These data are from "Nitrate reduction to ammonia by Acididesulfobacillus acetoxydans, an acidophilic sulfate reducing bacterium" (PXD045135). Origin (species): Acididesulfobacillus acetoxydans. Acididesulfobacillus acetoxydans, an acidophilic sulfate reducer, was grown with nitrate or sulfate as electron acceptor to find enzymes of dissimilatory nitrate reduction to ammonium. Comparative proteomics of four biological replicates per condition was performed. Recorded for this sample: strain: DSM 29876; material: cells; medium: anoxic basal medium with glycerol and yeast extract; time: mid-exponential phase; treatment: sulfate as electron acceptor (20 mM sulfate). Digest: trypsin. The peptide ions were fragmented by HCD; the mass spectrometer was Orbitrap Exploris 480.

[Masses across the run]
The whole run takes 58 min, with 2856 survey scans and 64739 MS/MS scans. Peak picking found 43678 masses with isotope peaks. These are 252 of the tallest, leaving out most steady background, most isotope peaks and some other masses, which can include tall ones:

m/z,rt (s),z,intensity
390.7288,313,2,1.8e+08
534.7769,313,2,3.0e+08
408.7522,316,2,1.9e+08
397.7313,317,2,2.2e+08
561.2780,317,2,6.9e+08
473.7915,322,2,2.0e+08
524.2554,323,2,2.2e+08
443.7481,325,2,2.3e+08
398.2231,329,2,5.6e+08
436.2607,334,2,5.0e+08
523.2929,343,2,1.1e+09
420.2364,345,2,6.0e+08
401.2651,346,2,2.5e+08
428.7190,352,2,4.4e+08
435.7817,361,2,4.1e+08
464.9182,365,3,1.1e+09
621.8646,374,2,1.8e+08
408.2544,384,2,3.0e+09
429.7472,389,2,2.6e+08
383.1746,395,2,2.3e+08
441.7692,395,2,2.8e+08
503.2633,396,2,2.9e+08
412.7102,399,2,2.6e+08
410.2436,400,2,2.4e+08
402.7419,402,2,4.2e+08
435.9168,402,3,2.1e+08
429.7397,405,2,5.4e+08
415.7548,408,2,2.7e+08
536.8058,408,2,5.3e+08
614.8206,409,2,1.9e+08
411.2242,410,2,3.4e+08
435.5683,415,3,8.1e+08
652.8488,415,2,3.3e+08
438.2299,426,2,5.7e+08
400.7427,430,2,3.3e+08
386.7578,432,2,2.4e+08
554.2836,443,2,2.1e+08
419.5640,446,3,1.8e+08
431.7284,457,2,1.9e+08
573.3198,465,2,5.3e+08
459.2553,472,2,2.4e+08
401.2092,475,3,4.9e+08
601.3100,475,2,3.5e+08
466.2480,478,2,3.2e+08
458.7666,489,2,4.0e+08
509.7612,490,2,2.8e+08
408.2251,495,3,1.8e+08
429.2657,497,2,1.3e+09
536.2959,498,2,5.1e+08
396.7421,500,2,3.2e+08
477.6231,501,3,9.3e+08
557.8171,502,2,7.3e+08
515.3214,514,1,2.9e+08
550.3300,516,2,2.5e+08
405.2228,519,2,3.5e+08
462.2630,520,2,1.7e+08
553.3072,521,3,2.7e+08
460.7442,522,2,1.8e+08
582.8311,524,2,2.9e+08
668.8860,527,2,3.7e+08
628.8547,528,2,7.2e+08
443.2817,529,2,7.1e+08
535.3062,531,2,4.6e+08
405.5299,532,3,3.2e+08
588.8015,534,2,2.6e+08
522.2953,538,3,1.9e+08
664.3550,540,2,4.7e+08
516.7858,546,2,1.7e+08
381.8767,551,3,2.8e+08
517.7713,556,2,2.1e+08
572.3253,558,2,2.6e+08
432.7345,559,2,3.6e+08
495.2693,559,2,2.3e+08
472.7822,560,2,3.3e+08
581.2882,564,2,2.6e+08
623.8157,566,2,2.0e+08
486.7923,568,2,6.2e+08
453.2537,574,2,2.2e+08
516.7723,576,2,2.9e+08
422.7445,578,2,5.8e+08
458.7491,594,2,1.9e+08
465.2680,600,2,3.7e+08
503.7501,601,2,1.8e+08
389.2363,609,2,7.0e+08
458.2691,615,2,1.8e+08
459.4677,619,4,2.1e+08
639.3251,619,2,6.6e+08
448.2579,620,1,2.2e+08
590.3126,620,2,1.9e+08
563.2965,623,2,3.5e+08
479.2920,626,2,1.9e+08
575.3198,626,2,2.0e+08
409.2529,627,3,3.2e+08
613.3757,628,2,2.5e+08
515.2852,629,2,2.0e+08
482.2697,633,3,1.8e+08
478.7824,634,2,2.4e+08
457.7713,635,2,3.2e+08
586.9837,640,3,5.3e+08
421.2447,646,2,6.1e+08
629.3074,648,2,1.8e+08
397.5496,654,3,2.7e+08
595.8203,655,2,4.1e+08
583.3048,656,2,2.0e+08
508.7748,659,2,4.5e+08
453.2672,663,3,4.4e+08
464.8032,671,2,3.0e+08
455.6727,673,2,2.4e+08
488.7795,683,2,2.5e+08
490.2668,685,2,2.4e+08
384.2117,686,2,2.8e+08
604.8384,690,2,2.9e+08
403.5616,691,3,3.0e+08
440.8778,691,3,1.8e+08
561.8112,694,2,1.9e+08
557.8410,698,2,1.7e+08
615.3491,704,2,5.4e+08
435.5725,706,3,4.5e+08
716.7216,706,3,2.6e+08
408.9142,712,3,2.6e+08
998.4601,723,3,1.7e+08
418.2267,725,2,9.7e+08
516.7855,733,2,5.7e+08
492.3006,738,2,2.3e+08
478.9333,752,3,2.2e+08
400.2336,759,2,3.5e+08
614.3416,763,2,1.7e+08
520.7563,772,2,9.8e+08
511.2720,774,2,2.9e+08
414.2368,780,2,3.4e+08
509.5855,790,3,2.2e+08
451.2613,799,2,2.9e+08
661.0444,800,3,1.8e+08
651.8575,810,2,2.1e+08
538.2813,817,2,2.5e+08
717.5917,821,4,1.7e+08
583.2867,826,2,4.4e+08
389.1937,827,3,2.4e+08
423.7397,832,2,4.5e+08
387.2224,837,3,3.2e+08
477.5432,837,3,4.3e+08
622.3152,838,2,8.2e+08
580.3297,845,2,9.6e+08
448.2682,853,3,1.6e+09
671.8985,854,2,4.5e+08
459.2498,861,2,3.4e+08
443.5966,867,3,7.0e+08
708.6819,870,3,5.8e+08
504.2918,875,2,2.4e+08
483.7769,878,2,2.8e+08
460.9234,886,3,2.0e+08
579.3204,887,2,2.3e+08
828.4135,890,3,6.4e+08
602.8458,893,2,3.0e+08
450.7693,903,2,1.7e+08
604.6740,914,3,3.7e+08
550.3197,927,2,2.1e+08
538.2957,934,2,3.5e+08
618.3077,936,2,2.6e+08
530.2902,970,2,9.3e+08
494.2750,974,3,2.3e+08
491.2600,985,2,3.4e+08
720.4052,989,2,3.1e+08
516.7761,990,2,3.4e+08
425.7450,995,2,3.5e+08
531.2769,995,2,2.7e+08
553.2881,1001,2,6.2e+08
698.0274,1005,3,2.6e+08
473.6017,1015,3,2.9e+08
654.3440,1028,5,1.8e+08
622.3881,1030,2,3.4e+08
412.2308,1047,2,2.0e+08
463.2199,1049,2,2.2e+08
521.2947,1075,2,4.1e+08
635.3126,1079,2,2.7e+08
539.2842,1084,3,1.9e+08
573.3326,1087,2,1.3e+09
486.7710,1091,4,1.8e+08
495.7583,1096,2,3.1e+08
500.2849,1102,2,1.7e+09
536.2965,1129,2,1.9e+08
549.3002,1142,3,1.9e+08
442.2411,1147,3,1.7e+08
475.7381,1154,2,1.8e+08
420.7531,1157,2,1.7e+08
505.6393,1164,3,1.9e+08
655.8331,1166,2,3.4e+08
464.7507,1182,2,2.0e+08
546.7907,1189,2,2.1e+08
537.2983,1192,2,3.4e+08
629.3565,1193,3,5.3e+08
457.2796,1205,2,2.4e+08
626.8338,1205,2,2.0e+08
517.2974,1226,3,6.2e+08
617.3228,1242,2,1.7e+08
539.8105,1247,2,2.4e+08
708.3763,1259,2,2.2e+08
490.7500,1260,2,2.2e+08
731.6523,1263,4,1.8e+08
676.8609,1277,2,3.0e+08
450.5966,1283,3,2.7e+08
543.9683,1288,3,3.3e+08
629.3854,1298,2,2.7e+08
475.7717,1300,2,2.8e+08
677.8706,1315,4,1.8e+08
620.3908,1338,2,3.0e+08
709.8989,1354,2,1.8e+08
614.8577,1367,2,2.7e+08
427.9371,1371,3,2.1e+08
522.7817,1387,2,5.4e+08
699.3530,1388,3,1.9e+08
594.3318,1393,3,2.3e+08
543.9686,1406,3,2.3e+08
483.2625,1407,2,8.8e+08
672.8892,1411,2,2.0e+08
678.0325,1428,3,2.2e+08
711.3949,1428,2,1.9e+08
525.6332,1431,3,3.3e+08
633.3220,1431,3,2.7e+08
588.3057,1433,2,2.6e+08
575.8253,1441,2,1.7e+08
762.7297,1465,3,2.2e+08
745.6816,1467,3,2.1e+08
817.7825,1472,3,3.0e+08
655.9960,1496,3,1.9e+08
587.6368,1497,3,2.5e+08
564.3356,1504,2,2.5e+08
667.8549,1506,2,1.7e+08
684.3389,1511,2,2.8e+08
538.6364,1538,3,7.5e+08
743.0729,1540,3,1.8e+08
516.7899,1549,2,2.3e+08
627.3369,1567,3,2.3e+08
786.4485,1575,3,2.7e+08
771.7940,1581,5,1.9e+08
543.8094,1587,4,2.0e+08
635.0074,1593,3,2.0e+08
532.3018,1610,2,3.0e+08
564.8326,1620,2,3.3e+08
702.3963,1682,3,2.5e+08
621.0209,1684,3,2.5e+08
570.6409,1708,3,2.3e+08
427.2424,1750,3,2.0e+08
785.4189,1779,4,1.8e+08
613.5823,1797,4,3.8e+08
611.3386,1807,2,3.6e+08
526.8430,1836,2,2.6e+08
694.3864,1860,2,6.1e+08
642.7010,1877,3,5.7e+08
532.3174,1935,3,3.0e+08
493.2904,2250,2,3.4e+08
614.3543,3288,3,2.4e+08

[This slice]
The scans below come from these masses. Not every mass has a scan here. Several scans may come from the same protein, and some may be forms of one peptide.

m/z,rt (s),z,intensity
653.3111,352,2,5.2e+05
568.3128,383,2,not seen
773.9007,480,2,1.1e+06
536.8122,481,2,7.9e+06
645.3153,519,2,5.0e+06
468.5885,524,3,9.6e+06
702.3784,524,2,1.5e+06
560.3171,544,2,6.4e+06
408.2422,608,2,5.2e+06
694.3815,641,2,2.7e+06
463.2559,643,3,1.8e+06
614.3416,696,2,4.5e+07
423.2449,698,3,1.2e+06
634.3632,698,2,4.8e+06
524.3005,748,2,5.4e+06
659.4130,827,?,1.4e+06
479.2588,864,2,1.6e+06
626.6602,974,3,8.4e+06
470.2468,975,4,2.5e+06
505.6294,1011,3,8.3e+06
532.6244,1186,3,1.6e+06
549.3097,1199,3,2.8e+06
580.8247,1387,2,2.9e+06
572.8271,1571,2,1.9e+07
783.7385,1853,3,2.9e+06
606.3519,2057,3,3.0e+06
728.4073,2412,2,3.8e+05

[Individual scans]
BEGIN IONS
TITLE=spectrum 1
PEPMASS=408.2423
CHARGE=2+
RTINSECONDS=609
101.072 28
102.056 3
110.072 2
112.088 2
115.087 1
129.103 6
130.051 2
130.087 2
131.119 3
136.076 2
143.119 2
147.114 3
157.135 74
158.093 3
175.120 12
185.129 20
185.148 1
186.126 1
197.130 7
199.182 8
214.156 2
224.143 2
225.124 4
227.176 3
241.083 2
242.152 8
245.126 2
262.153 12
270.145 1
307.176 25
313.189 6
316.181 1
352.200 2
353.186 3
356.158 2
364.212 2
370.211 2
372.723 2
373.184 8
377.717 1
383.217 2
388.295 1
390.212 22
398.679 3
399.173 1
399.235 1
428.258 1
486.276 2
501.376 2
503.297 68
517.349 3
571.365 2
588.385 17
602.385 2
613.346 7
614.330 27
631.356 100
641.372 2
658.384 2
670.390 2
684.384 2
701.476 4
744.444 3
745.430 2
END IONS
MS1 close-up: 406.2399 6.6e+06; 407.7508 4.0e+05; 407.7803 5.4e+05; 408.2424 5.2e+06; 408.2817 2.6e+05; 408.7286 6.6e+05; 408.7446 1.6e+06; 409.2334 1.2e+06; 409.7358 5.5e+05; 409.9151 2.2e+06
Best candidate: ALQLQSR 99%
Protein: Riboflavin synthase (DEACI_2502, A0A8S0VXE9)
Peak assignments:
101.072	immonium Q
112.088	immonium R-NH3
157.135	a2
158.093	y1-NH3
175.120	y1
185.129	b2
214.156	internal LQ-CO
242.152	internal LQ
245.126	y2-NH3
262.153	y2
307.176	y5-H2O++
313.189	b3
316.181	y5++
364.212	y6-NH3++
370.211	internal QLQ
372.723	y6++
373.184	y3-NH3
390.212	y3
399.235	precursor-H2O++
503.297	y4
613.346	y5-H2O
614.330	y5-NH3
631.356	y5
641.372	b6
744.444	y6

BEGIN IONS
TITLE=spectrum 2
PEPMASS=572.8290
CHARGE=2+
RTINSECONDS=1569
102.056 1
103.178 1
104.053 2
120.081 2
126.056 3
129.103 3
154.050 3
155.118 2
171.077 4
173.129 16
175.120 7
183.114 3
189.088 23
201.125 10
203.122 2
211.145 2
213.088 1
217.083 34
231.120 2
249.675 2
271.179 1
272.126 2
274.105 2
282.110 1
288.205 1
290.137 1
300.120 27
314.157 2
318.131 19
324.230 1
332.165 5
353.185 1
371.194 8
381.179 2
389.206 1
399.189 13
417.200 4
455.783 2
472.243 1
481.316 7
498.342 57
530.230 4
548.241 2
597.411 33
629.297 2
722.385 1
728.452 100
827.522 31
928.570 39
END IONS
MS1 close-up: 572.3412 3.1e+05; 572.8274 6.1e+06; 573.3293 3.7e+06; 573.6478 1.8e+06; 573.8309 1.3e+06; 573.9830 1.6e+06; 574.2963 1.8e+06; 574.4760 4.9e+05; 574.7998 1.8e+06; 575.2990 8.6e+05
Best candidate: SETVMVPIIR 99%
Protein: Sulfur carrier protein FdhD (fdhD, A0A8S0W2J8)
Peak assignments:
102.056	immonium E
104.053	immonium M
173.129	internal TV-CO
175.120	y1
183.114	internal TV-H2O
189.088	a2
201.125	internal TV
211.145	internal PI
217.083	b2
271.179	y2-NH3
288.205	y2
290.137	a3
300.120	b3-H2O
314.157	internal TVM-H2O
318.131	b3
324.230	internal PII
332.165	internal TVM
389.206	a4
399.189	b4-H2O
417.200	b4
455.783	y8-H2O++
481.316	y4-NH3
498.342	y4
530.230	b5-H2O
548.241	b5
597.411	y5
629.297	b6-H2O
728.452	y6
827.522	y7
928.570	y8

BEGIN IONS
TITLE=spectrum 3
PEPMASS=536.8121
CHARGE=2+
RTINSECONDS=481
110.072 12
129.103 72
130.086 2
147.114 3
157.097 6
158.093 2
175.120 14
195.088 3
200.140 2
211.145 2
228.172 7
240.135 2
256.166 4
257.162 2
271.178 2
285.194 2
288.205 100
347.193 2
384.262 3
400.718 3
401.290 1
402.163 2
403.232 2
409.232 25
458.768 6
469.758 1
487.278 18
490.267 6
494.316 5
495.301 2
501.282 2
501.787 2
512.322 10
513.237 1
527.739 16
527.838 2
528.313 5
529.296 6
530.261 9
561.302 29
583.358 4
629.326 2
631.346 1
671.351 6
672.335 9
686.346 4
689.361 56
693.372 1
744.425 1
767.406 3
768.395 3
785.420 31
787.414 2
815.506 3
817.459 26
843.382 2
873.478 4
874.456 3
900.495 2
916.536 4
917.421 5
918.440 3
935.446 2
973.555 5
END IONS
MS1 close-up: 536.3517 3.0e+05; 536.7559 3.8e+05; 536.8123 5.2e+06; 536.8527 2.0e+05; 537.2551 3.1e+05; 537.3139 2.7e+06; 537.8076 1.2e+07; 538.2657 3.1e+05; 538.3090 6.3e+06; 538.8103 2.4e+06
Best candidate: VGVKQASDIR 99%
Protein: Phenylacetate-coenzyme A ligase (DEACI_0825, A0A8S0XCR7)
Peak assignments:
129.103	a2
157.097	b2
158.093	y1-NH3
175.120	y1
228.172	a3
256.166	b3
257.162	internal KQ
271.178	y2-NH3
285.194	internal GVK
288.205	y2
384.262	b4
400.718	y7-NH3++
402.163	internal QASD
403.232	y3
409.232	y7++
458.768	y8++
487.278	y9++
490.267	y4
494.316	b5-H2O
495.301	b5-NH3
512.322	b5
561.302	y5
583.358	b6
671.351	y6-H2O
672.335	y6-NH3
689.361	y6
767.406	b8-H2O
768.395	b8-NH3
785.420	b8
817.459	y7
916.536	y8
973.555	y9

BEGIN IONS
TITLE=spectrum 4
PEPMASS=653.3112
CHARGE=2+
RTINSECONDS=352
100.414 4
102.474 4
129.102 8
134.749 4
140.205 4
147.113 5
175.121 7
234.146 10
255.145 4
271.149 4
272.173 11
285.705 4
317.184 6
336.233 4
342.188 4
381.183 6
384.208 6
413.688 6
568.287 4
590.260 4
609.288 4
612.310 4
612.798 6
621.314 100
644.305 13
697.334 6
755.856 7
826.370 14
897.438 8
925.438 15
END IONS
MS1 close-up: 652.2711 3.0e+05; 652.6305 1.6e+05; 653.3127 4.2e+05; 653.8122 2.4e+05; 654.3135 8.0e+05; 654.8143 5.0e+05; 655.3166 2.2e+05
Best candidate: NRAPEEEVM[Oxidation]SK 99%
Protein: Sulfur carrier protein FdhD (fdhD, A0A8S0W2J8)
Peak assignments:
129.102	y1-H2O
147.113	y1
234.146	y2
271.149	b2
317.184	y3-CH4SO
342.188	b3
381.183	y3
413.688	b7++
568.287	b5
609.288	y5
621.314	precursor-CH4SO++
644.305	precursor-H2O++
697.334	b6
826.370	b7
897.438	a8
925.438	b8

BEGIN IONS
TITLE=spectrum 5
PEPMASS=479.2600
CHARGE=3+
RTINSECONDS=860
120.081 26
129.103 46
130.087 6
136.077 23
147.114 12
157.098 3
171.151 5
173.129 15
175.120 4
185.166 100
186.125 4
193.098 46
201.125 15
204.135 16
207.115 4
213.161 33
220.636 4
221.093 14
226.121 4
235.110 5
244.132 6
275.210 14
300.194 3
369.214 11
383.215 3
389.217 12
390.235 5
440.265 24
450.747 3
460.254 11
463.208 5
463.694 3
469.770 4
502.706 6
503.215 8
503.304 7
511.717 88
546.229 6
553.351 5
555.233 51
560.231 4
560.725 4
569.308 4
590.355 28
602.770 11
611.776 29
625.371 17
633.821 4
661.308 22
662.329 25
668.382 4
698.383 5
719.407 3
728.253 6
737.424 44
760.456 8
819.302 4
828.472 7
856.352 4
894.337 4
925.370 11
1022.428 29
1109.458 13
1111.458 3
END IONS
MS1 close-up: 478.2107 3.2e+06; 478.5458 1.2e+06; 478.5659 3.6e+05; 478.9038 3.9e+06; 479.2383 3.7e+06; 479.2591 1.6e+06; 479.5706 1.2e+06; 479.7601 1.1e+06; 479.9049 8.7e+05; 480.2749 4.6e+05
Best candidate: unassigned

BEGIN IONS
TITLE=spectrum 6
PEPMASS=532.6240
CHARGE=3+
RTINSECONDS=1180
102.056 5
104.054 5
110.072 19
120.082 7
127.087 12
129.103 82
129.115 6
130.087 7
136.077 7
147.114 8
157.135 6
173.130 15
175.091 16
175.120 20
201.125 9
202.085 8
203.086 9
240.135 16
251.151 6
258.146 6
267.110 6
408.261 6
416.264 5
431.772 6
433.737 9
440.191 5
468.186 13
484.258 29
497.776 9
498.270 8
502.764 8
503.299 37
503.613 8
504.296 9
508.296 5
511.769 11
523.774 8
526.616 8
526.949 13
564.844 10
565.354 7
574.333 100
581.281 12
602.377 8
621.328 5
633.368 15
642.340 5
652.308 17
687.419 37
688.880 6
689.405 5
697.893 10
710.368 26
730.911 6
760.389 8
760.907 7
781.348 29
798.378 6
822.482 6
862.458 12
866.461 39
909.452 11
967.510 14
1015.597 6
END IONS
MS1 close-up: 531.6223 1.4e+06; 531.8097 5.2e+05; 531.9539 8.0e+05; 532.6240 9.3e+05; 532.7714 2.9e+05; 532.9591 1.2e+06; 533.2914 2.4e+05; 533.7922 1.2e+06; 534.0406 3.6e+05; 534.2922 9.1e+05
Best candidate: SNEHLAEKIASQIR 99%
Protein: BON domain protein (DEACI_2082, A0A8S0Y300)
Peak assignments:
102.056	immonium E
110.072	immonium H
129.115	immonium R
175.120	y1
202.085	b2
240.135	internal EK-H2O
251.151	internal HL
258.146	internal EK
267.110	internal EH
408.261	y7++
416.264	y3
440.191	a4
468.186	b4
502.764	b9-H2O++
503.299	y4
503.613	y13+++
508.296	y9++
511.769	b9++
526.616	precursor-H2O+++
526.949	precursor-NH3+++
564.844	y10++
574.333	y5
633.368	y11++
652.308	b6
687.419	y6
688.880	y12-H2O++
697.893	y12++
781.348	b7
909.452	b8
1015.597	y9

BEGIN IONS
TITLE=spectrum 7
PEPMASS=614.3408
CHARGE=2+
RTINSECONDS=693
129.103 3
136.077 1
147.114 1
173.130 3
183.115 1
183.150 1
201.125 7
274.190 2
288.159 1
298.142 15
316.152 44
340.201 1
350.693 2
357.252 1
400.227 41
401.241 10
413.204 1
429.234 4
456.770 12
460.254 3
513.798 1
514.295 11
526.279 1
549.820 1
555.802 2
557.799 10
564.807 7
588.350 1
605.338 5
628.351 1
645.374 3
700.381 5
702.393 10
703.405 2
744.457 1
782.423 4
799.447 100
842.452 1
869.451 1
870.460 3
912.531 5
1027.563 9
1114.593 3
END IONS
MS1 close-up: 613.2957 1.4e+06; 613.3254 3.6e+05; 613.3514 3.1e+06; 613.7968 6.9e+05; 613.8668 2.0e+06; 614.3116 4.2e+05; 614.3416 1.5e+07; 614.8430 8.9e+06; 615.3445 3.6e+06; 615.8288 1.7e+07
Best candidate: LSDLPGGKGERV 99%
Protein: ATP phosphoribosyltransferase (hisG, A0A8S0X069)
Peak assignments:
173.130	a2
183.115	b2-H2O
201.125	b2
274.190	y2
288.159	a3
298.142	b3-H2O
316.152	b3
340.201	internal PGGK
400.227	y8++
401.241	a4
413.204	internal SDLP
429.234	b4
456.770	y9++
460.254	y4
555.802	b11++
557.799	y11++
588.350	y5
605.338	precursor-H2O++
628.351	y6-NH3
645.374	y6
702.393	y7
782.423	y8-NH3
799.447	y8
912.531	y9
1027.563	y10
1114.593	y11

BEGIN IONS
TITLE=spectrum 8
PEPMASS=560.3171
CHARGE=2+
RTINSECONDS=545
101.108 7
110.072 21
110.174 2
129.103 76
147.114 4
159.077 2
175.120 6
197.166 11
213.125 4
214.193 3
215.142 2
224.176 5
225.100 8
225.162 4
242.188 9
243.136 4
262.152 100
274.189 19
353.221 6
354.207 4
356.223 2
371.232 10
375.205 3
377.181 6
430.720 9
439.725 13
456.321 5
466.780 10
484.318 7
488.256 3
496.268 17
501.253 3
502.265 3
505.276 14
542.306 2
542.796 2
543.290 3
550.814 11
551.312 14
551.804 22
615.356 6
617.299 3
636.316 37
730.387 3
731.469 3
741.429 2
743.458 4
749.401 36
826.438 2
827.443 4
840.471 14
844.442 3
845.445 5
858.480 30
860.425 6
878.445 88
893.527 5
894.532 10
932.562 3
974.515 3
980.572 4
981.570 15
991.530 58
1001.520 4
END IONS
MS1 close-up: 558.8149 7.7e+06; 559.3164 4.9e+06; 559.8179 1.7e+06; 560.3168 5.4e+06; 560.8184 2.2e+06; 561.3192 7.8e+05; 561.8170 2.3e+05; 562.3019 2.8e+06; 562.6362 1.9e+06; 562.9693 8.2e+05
Best candidate: KLEIMKDSR 99%
Protein: Adenosylcobinamide-GDP ribazoletransferase (cobS, A0A8S0WPA0)
Peak assignments:
101.108	a1
175.120	y1
214.193	a2
215.142	internal LE-CO
224.176	b2-H2O
225.162	b2-NH3
242.188	b2
243.136	internal LE
262.152	y2
353.221	b3-H2O
354.207	b3-NH3
356.223	internal LEI
371.232	b3
375.205	y6++
377.181	y3
430.720	y7-H2O++
439.725	y7++
456.321	a4
484.318	b4
488.256	internal IMKD
496.268	y8++
505.276	y4
551.312	precursor-H2O++
551.804	precursor-NH3++
615.356	b5
636.316	y5
743.458	b6
749.401	y6
840.471	b7-H2O
858.480	b7
878.445	y7
991.530	y8

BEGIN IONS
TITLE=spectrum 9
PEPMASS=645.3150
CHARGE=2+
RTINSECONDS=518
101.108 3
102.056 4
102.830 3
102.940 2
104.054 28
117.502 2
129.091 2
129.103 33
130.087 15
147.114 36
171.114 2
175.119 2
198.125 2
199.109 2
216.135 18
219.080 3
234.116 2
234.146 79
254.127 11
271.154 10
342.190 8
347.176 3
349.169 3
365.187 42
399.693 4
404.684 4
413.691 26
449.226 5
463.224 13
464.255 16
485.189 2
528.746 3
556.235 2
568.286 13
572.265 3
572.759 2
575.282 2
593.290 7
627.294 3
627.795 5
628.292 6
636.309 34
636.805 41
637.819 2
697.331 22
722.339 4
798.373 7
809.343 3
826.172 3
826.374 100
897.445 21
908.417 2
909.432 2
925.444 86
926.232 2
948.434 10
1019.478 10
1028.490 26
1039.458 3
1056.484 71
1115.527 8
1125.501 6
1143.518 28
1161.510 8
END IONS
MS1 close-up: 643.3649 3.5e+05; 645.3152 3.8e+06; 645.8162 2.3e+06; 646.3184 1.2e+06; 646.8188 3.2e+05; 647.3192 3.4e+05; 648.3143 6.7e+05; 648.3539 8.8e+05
Against scan 4, the neutral mass is about 15.99 Da lighter. The peaks in common include that scan's b3, b5, b6, b7, b7++, b8, y1 and y2. Moved by the same mass: scan 4's y3 to 365.187.
Best candidate: NRAPEEEVMSK 99%
Protein: Sulfur carrier protein FdhD (fdhD, A0A8S0W2J8)
Peak assignments:
101.108	immonium K
102.056	immonium E
104.054	immonium M
129.103	y1-H2O
130.087	y1-NH3
147.114	y1
216.135	y2-H2O
219.080	internal MS
234.146	y2
254.127	b2-NH3
271.154	b2
342.190	b3
347.176	y3-H2O
349.169	b6++
365.187	y3
404.684	b7-H2O++
413.691	b7++
463.224	b8++
464.255	y4
485.189	internal PEEE
528.746	b9++
568.286	b5
572.265	b10++
636.309	precursor-H2O++
636.805	precursor-NH3++
697.331	b6
722.339	y6
798.373	a7
809.343	b7-NH3
826.374	b7
897.445	a8
908.417	b8-NH3
925.444	b8
948.434	y8
1019.478	y9
1028.490	a9
1039.458	b9-NH3
1056.484	b9
1115.527	a10
1125.501	b10-H2O
1143.518	b10

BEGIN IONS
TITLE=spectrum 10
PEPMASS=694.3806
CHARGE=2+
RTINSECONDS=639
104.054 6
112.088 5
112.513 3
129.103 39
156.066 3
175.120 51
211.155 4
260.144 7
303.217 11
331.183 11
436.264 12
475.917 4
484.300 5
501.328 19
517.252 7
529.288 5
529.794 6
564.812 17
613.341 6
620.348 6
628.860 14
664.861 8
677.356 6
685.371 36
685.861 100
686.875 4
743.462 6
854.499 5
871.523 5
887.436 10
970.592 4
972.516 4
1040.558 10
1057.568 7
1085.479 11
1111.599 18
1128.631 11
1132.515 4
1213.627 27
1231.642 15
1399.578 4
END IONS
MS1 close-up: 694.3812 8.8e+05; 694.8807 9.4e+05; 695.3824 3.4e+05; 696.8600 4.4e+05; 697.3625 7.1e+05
Best candidate: MKAGEQIEGLRR 99%
Protein: ATP phosphoribosyltransferase (hisG, A0A8S0X069)
Peak assignments:
104.054	immonium M
112.088	immonium R-NH3
175.120	y1
260.144	b2
331.183	b3
436.264	y7++
484.300	y4-NH3
501.328	y4
517.252	b5
529.288	y9++
529.794	y9++ M+1
564.812	y10++
613.341	y5-NH3
620.348	y11-NH3++
628.860	y11++
685.371	precursor-H2O++
685.861	precursor-NH3++
743.462	y6
854.499	y7-NH3
871.523	y7
887.436	b8
1040.558	y9-NH3
1057.568	y9
1111.599	y10-NH3
1128.631	y10
1213.627	b11

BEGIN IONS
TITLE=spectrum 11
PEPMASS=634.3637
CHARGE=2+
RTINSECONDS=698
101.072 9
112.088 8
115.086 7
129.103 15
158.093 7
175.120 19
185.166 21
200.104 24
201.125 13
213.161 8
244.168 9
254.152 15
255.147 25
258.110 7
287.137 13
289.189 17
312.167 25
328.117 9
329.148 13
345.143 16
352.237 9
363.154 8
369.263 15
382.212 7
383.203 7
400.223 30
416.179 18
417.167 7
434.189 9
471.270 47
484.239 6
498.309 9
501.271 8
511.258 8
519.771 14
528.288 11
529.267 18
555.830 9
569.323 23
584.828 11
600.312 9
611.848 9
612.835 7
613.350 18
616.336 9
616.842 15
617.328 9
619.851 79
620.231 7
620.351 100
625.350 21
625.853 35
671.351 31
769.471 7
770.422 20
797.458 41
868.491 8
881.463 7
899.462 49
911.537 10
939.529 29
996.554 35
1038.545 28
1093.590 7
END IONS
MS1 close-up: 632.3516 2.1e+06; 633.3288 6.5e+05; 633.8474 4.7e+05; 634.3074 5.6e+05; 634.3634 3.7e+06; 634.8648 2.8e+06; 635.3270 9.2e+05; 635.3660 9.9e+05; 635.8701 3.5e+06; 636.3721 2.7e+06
Best candidate: VLREVAEAAGPR 99%
Protein: Farnesyl diphosphate synthase (DEACI_2516, A0A8S0XC72)
Peak assignments:
112.088	immonium R-NH3
158.093	y1-NH3
175.120	y1
185.166	a2
200.104	internal AAG
213.161	b2
255.147	y2-NH3
312.167	y3-NH3
329.148	internal EAAG
352.237	b3-NH3
369.263	b3
383.203	y4-NH3
471.270	y5
498.309	b4
519.771	y10-NH3++
528.288	y10++
584.828	y11++
600.312	y6
625.350	precursor-H2O++
625.853	precursor-NH3++
671.351	y7
770.422	y8
797.458	b7
868.491	b8
899.462	y9
911.537	a9
939.529	b9
996.554	b10
1038.545	y10-NH3

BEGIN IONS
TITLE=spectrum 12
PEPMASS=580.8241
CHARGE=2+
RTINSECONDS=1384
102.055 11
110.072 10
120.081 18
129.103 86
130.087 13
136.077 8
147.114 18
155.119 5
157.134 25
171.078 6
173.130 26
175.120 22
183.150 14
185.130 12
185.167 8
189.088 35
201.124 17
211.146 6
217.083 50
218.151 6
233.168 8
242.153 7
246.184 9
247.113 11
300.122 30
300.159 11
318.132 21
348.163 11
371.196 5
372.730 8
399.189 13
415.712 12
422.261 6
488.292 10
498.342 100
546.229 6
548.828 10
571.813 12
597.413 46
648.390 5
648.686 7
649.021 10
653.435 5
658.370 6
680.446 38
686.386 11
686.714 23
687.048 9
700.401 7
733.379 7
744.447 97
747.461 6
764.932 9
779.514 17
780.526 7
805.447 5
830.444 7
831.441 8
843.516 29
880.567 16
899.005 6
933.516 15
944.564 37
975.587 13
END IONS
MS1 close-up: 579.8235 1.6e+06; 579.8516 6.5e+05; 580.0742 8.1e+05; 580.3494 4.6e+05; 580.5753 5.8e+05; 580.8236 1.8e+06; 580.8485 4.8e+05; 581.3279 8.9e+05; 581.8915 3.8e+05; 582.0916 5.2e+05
Relative to scan 2, the neutral mass is about 15.99 Da heavier. The peaks in common include scan 2's b2, b3, y1, y4 and y5. Shifted by that mass: scan 2's y6 to 744.447, y7 to 843.516, y8 to 944.564.
Best candidate: SETVM[Oxidation]VPIIR 99%
Protein: Sulfur carrier protein FdhD (fdhD, A0A8S0W2J8)
Peak assignments:
102.055	immonium E
173.130	internal TV-CO
175.120	y1
183.150	internal PI-CO
189.088	a2
201.124	internal TV
211.146	internal PI
217.083	b2
247.113	internal VM[Oxidation]
300.122	b3-H2O
318.132	b3
348.163	internal TVM[Oxidation]
372.730	y6++
399.189	b4-H2O
422.261	y7++
498.342	y4
546.229	b5-H2O
548.828	precursor-CH4SO++
571.813	precursor-H2O++
597.413	y5
680.446	y6-CH4SO
744.447	y6
779.514	y7-CH4SO
843.516	y7
880.567	y8-CH4SO
944.564	y8

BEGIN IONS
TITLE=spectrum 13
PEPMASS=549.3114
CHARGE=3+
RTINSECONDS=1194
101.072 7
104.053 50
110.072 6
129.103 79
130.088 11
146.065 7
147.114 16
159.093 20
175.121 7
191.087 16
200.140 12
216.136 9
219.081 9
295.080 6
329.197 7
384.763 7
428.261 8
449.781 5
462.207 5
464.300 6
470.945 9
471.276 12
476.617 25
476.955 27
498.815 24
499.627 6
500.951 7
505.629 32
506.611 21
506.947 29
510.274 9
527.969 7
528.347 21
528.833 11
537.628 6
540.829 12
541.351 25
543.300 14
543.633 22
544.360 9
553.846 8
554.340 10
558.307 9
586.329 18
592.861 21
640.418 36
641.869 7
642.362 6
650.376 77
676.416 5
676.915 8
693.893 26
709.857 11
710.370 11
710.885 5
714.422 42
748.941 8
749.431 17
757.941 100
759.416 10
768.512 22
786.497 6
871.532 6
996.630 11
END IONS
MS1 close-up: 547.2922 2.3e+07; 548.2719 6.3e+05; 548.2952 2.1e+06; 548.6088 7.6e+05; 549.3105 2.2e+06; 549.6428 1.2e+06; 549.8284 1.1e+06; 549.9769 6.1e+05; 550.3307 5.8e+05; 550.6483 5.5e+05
Best candidate: MSKDEERLLAGLRK 99%
Protein: Phenylacetate-coenzyme A ligase (DEACI_0825, A0A8S0XCR7)
Peak assignments:
104.053	immonium M
129.103	y1-H2O
130.088	y1-NH3
147.114	y1
191.087	a2
200.140	y3-NH3++
216.136	internal SK
219.081	b2
462.207	b4
476.617	y12+++
476.955	y12+++ M+1
505.629	y13+++
528.347	y9++
543.300	precursor-H2O+++
543.633	precursor-NH3+++
544.360	y5
592.861	y10++
640.418	y6-NH3
641.869	y11-NH3++
650.376	y11++
714.422	y12++
748.941	y13-H2O++
749.431	y13-NH3++
757.941	y13++
Looks chimeric with: SGWKVIVGPR/2 at m/z 549.83, with y1 175.121, y3 329.197, y4 428.261, y5 541.351, b5 558.307, y7 768.512

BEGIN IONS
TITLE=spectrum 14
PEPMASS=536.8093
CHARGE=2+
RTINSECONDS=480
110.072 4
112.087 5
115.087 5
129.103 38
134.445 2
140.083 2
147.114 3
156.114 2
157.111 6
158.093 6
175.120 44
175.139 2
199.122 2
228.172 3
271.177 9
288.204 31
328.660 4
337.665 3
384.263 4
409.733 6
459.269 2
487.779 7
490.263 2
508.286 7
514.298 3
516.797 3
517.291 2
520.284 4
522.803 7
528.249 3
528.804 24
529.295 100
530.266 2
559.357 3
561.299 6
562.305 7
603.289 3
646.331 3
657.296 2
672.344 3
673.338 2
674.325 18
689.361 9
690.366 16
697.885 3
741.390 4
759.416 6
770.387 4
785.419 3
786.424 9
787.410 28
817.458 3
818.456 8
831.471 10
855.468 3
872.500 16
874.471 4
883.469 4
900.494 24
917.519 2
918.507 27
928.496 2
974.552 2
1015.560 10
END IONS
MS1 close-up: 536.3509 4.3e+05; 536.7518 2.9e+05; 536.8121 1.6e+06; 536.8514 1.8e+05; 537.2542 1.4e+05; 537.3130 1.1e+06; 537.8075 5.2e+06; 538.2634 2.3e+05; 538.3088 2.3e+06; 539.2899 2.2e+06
Same precursor as scan 3 and at about the same time. Recurring here: scan 3's b4, b8, y1, y2, y4, y5, y6 and y7.
Best candidate: VGVKQASDIR 99%
Protein: Phenylacetate-coenzyme A ligase (DEACI_0825, A0A8S0XCR7)
Peak assignments:
112.087	immonium R-NH3
129.103	a2
157.111	y1-H2O
158.093	y1-NH3
175.120	y1
228.172	a3
271.177	y2-NH3
288.204	y2
384.263	b4
490.263	y4
561.299	y5
689.361	y6
785.419	b8
817.458	y7

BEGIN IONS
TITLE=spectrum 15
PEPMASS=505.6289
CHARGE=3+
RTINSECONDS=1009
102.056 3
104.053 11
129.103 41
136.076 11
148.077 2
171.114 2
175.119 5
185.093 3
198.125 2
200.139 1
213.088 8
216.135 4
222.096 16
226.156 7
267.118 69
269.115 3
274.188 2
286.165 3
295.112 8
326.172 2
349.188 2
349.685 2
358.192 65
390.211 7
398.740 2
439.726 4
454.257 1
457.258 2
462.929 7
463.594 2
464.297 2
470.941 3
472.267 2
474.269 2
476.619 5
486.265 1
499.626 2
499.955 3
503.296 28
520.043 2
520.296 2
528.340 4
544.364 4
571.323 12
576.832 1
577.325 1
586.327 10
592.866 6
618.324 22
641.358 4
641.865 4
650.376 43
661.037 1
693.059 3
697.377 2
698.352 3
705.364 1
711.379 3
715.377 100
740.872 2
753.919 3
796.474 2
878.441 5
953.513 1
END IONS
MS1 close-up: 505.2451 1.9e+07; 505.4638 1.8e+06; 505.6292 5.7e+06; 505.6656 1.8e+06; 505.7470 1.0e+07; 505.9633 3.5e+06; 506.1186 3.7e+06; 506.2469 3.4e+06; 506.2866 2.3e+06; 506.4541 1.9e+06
Compared with scan 13, this peptide measures about 131.05 Da lighter. Recurring here: that scan's y5, y9++, y10++, y11++ and y12+++.
Best candidate: SKDEERLLAGLRK 90%
Protein: Phenylacetate-coenzyme A ligase (DEACI_0825, A0A8S0XCR7)
Peak assignments:
102.056	immonium E
129.103	y1-H2O
198.125	b2-H2O
200.139	y3-NH3++
216.135	b2
222.096	b4-NH3++
476.619	y12+++
486.265	b8++
499.626	precursor-H2O+++
499.955	precursor-NH3+++
528.340	y9++
544.364	y5
592.866	y10++
641.865	y11-NH3++
650.376	y11++
953.513	b8-H2O
Looks chimeric with: MYPDLSQR/2 at m/z 505.24, with y1 175.119, b2 295.112, y3 390.211, y4 503.296, y5 618.324, y6 715.377, y7 878.441

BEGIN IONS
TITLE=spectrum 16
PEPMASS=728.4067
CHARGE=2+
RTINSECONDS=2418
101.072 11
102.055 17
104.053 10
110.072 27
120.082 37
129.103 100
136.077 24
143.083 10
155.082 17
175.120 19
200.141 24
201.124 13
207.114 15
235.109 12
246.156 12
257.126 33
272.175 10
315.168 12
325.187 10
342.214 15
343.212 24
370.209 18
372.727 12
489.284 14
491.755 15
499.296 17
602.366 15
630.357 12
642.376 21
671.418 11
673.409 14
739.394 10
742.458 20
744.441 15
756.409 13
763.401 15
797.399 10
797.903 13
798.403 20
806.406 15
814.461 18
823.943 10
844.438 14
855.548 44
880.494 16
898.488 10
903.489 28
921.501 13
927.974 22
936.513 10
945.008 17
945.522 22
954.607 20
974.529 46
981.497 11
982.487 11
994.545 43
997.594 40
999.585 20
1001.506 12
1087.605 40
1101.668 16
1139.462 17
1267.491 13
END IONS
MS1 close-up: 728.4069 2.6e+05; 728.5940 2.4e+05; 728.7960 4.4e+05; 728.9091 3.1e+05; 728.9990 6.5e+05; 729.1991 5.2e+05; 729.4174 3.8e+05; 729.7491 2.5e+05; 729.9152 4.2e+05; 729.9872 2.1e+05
Best candidate: unidentified

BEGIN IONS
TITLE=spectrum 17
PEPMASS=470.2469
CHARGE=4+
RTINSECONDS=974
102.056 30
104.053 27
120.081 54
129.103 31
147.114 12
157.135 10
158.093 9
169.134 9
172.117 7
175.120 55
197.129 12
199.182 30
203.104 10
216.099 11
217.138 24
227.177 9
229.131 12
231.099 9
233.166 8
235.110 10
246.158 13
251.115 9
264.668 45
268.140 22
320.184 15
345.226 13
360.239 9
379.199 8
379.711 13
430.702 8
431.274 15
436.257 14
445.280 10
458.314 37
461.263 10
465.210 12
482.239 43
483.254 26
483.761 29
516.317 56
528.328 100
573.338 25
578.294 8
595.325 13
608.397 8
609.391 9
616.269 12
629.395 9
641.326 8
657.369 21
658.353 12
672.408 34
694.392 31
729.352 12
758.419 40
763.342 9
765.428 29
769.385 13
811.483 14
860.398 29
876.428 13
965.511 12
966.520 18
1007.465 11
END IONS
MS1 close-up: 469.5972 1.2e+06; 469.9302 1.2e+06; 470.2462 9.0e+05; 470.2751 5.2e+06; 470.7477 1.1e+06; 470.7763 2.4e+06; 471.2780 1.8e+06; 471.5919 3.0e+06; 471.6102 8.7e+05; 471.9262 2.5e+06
Best candidate: MIRQESDFLTEPAGKR 99%
Protein: Bifunctional enzyme IspD/IspF (ispDF, A0A8S0W1W6)
Peak assignments:
102.056	immonium E
104.053	immonium M
120.081	immonium F
158.093	y1-NH3
175.120	y1
217.138	a2
264.668	y5++
320.184	y6-H2O++
360.239	y3
379.711	y7++
430.702	b7++
431.274	y4
436.257	y8++
528.328	y5
657.369	y6
758.419	y7
860.398	b7
1007.465	b8

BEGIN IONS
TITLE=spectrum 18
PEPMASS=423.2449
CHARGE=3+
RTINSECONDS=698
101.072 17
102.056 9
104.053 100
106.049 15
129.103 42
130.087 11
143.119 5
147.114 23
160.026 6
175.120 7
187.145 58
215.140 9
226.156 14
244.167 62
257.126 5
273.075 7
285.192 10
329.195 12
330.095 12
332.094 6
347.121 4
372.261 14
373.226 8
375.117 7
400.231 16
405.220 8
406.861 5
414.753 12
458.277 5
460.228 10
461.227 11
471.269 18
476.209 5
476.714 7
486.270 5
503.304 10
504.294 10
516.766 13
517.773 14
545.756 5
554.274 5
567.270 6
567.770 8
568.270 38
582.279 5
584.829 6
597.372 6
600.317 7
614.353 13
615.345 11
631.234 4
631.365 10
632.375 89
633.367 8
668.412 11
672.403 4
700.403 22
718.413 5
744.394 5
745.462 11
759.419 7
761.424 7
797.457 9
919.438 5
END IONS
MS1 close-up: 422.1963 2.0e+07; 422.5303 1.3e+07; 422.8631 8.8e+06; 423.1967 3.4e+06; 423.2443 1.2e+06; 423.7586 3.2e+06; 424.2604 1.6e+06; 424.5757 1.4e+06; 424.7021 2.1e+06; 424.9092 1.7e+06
The same neutral mass as scan 11, in a different charge state and at about the same time. Recurring here: that scan's b7, y1, y5, y6 and y11++.
Best candidate: VLREVAEAAGPR 90%
Protein: Farnesyl diphosphate synthase (DEACI_2516, A0A8S0XC72)
Peak assignments:
102.056	immonium E
175.120	y1
329.195	y3
400.231	y4
471.269	y5
584.829	y11++
597.372	b5
600.317	y6
668.412	b6
797.457	b7

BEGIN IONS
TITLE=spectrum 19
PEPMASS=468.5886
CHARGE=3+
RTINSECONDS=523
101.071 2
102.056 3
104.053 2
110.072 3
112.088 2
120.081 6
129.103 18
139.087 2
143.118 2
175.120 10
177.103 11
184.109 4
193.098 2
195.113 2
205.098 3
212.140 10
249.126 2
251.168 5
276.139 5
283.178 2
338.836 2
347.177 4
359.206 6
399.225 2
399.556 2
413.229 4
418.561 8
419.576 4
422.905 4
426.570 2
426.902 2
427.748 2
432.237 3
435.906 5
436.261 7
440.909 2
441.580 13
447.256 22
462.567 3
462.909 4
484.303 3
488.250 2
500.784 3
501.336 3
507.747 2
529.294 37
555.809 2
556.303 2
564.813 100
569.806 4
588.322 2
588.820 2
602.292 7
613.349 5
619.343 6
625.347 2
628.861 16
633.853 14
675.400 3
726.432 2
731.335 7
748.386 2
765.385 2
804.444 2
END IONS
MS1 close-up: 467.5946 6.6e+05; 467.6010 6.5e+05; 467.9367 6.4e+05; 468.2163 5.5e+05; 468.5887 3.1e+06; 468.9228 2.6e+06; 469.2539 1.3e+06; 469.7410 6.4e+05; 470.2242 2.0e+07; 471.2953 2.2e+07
Relative to scan 10, the neutral mass is about 16.00 Da heavier. Recurring here: that scan's y1, y7++, y9++, y10++ and y11++. Shifted by that mass: scan 10's b2 to 276.139, b3 to 347.177.
Best candidate: M[Oxidation]KAGEQIEGLRR 99%
Protein: ATP phosphoribosyltransferase (hisG, A0A8S0X069)
Peak assignments:
101.071	immonium Q
102.056	immonium E
104.053	immonium M
112.088	immonium R-NH3
175.120	y1
212.140	b2-CH4SO
251.168	y4++
276.139	b2
283.178	b3-CH4SO
347.177	b3
419.576	y11+++
427.748	y7-NH3++
436.261	y7++
447.256	precursor-CH4SO+++
462.909	precursor-NH3+++
484.303	y4-NH3
500.784	y8++
529.294	y9++
555.809	y10-H2O++
556.303	y10-NH3++
564.813	y10++
613.349	y5-NH3
628.861	y11++
726.432	y6-NH3
Looks chimeric with: GFENEPSR/2 at m/z 468.22, with b2 205.098, y3 359.206, y4 488.250, y5 602.292, y6 731.335

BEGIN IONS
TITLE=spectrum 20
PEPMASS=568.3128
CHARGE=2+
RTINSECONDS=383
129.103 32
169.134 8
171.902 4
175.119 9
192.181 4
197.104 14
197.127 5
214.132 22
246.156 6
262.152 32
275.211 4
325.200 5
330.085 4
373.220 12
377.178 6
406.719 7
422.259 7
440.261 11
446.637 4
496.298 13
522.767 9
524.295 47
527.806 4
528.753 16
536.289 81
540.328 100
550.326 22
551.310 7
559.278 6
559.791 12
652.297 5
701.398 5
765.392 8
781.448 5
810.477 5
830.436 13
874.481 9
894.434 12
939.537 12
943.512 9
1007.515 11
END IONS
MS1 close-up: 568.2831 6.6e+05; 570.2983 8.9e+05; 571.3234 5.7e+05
Relative to scan 8, this peptide measures about 15.99 Da heavier. The peaks in common include scan 8's y1, y2 and y3. Moved by the same mass: scan 8's b7 to 874.481, y6 to 765.392, y7 to 894.434, y8 to 1007.515.
Best candidate: KLEIM[Oxidation]KDSR 99%
Protein: Adenosylcobinamide-GDP ribazoletransferase (cobS, A0A8S0WPA0)
Peak assignments:
175.119	y1
262.152	y2
377.178	y3
559.791	precursor-NH3++
701.398	y6-CH4SO
765.392	y6
810.477	b7-CH4SO
830.436	y7-CH4SO
874.481	b7
894.434	y7
1007.515	y8

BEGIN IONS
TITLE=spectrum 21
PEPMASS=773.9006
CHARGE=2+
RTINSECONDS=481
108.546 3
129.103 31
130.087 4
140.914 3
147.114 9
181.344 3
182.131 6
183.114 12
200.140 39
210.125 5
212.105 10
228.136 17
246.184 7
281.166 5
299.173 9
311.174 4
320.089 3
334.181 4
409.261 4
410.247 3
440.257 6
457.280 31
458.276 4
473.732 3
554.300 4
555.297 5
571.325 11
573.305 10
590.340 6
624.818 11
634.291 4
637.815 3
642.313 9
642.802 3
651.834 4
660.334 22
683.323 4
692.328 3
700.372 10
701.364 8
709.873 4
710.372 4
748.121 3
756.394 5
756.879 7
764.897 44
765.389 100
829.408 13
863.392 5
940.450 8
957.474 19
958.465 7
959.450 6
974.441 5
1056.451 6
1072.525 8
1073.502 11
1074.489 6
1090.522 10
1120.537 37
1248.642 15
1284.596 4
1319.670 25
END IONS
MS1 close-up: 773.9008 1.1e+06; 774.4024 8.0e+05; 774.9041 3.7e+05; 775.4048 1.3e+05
Best candidate: QVAKYQEENPNVK 99%
Protein: Phosphate-binding protein (DEACI_0982, A0A8S0X3W3)
Peak assignments:
129.103	y1-H2O
130.087	y1-NH3
147.114	y1
200.140	a2
210.125	b2-H2O
212.105	internal NP
228.136	b2
246.184	y2
281.166	b3-H2O
299.173	b3
311.174	internal PNV
409.261	b4-H2O
410.247	b4-NH3
440.257	y4-NH3
457.280	y4
554.300	y5-NH3
571.325	y5
573.305	b5-NH3
590.340	b5
624.818	y10++
642.313	b11-H2O++
642.802	b11-NH3++
651.834	y11-NH3++
660.334	y11++
692.328	b12-NH3++
700.372	y6
701.364	b6-NH3
709.873	y12++
710.372	y12++ M+1
764.897	precursor-H2O++
765.389	precursor-NH3++
829.408	y7
940.450	y8-NH3
957.474	y8
958.465	b8-H2O
959.450	b8-NH3
1072.525	b9-H2O
1073.502	b9-NH3
1090.522	b9
1120.537	y9
1248.642	y10
1284.596	b11-NH3
1319.670	y11

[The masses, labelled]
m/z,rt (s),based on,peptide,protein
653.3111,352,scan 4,NRAPEEEVM[Oxidation]SK,fdhD
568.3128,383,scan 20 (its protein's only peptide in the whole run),KLEIM[Oxidation]KDSR,cobS (rests on one peptide)
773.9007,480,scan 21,QVAKYQEENPNVK,Phosphate-binding protein (A0A8S0X3W3)
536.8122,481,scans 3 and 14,VGVKQASDIR,Phenylacetate-coenzyme A ligase (A0A8S0XCR7)
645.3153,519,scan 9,NRAPEEEVMSK,fdhD
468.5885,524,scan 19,M[Oxidation]KAGEQIEGLRR,hisG
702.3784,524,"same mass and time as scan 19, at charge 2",M[Oxidation]KAGEQIEGLRR,hisG
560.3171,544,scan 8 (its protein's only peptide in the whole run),KLEIMKDSR,cobS (rests on one peptide)
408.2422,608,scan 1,ALQLQSR,Riboflavin synthase (A0A8S0VXE9)
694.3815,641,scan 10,MKAGEQIEGLRR,hisG
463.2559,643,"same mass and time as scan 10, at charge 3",MKAGEQIEGLRR,hisG
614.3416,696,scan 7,LSDLPGGKGERV,hisG
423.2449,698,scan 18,VLREVAEAAGPR,Farnesyl diphosphate synthase (A0A8S0XC72)
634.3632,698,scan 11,VLREVAEAAGPR,Farnesyl diphosphate synthase (A0A8S0XC72)
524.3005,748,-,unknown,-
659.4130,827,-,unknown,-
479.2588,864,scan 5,unknown,-
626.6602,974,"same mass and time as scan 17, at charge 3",MIRQESDFLTEPAGKR,ispDF
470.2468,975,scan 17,MIRQESDFLTEPAGKR,ispDF
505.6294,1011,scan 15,SKDEERLLAGLRK,Phenylacetate-coenzyme A ligase (A0A8S0XCR7)
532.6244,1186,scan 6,SNEHLAEKIASQIR,BON domain protein (A0A8S0Y300)
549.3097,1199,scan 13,MSKDEERLLAGLRK,Phenylacetate-coenzyme A ligase (A0A8S0XCR7)
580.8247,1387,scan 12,SETVM[Oxidation]VPIIR,fdhD
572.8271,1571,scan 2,SETVMVPIIR,fdhD
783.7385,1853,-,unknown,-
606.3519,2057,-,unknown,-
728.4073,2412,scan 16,unknown,-

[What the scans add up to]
- Scans 2, 4, 9 and 12: 2 peptides of Sulfur carrier protein FdhD (fdhD, A0A8S0W2J8). These scans cover residues 2-11 and 87-97 of its 262 residues.
- Scans 3, 13, 14 and 15: 3 peptides of Phenylacetate-coenzyme A ligase (DEACI_0825, A0A8S0XCR7). These scans cover residues 1-14 and 32-41 of its 419 residues.
- Scans 7, 10 and 19: 2 peptides of ATP phosphoribosyltransferase (hisG, A0A8S0X069). These scans cover residues 1-12 and 242-253 of its 253 residues.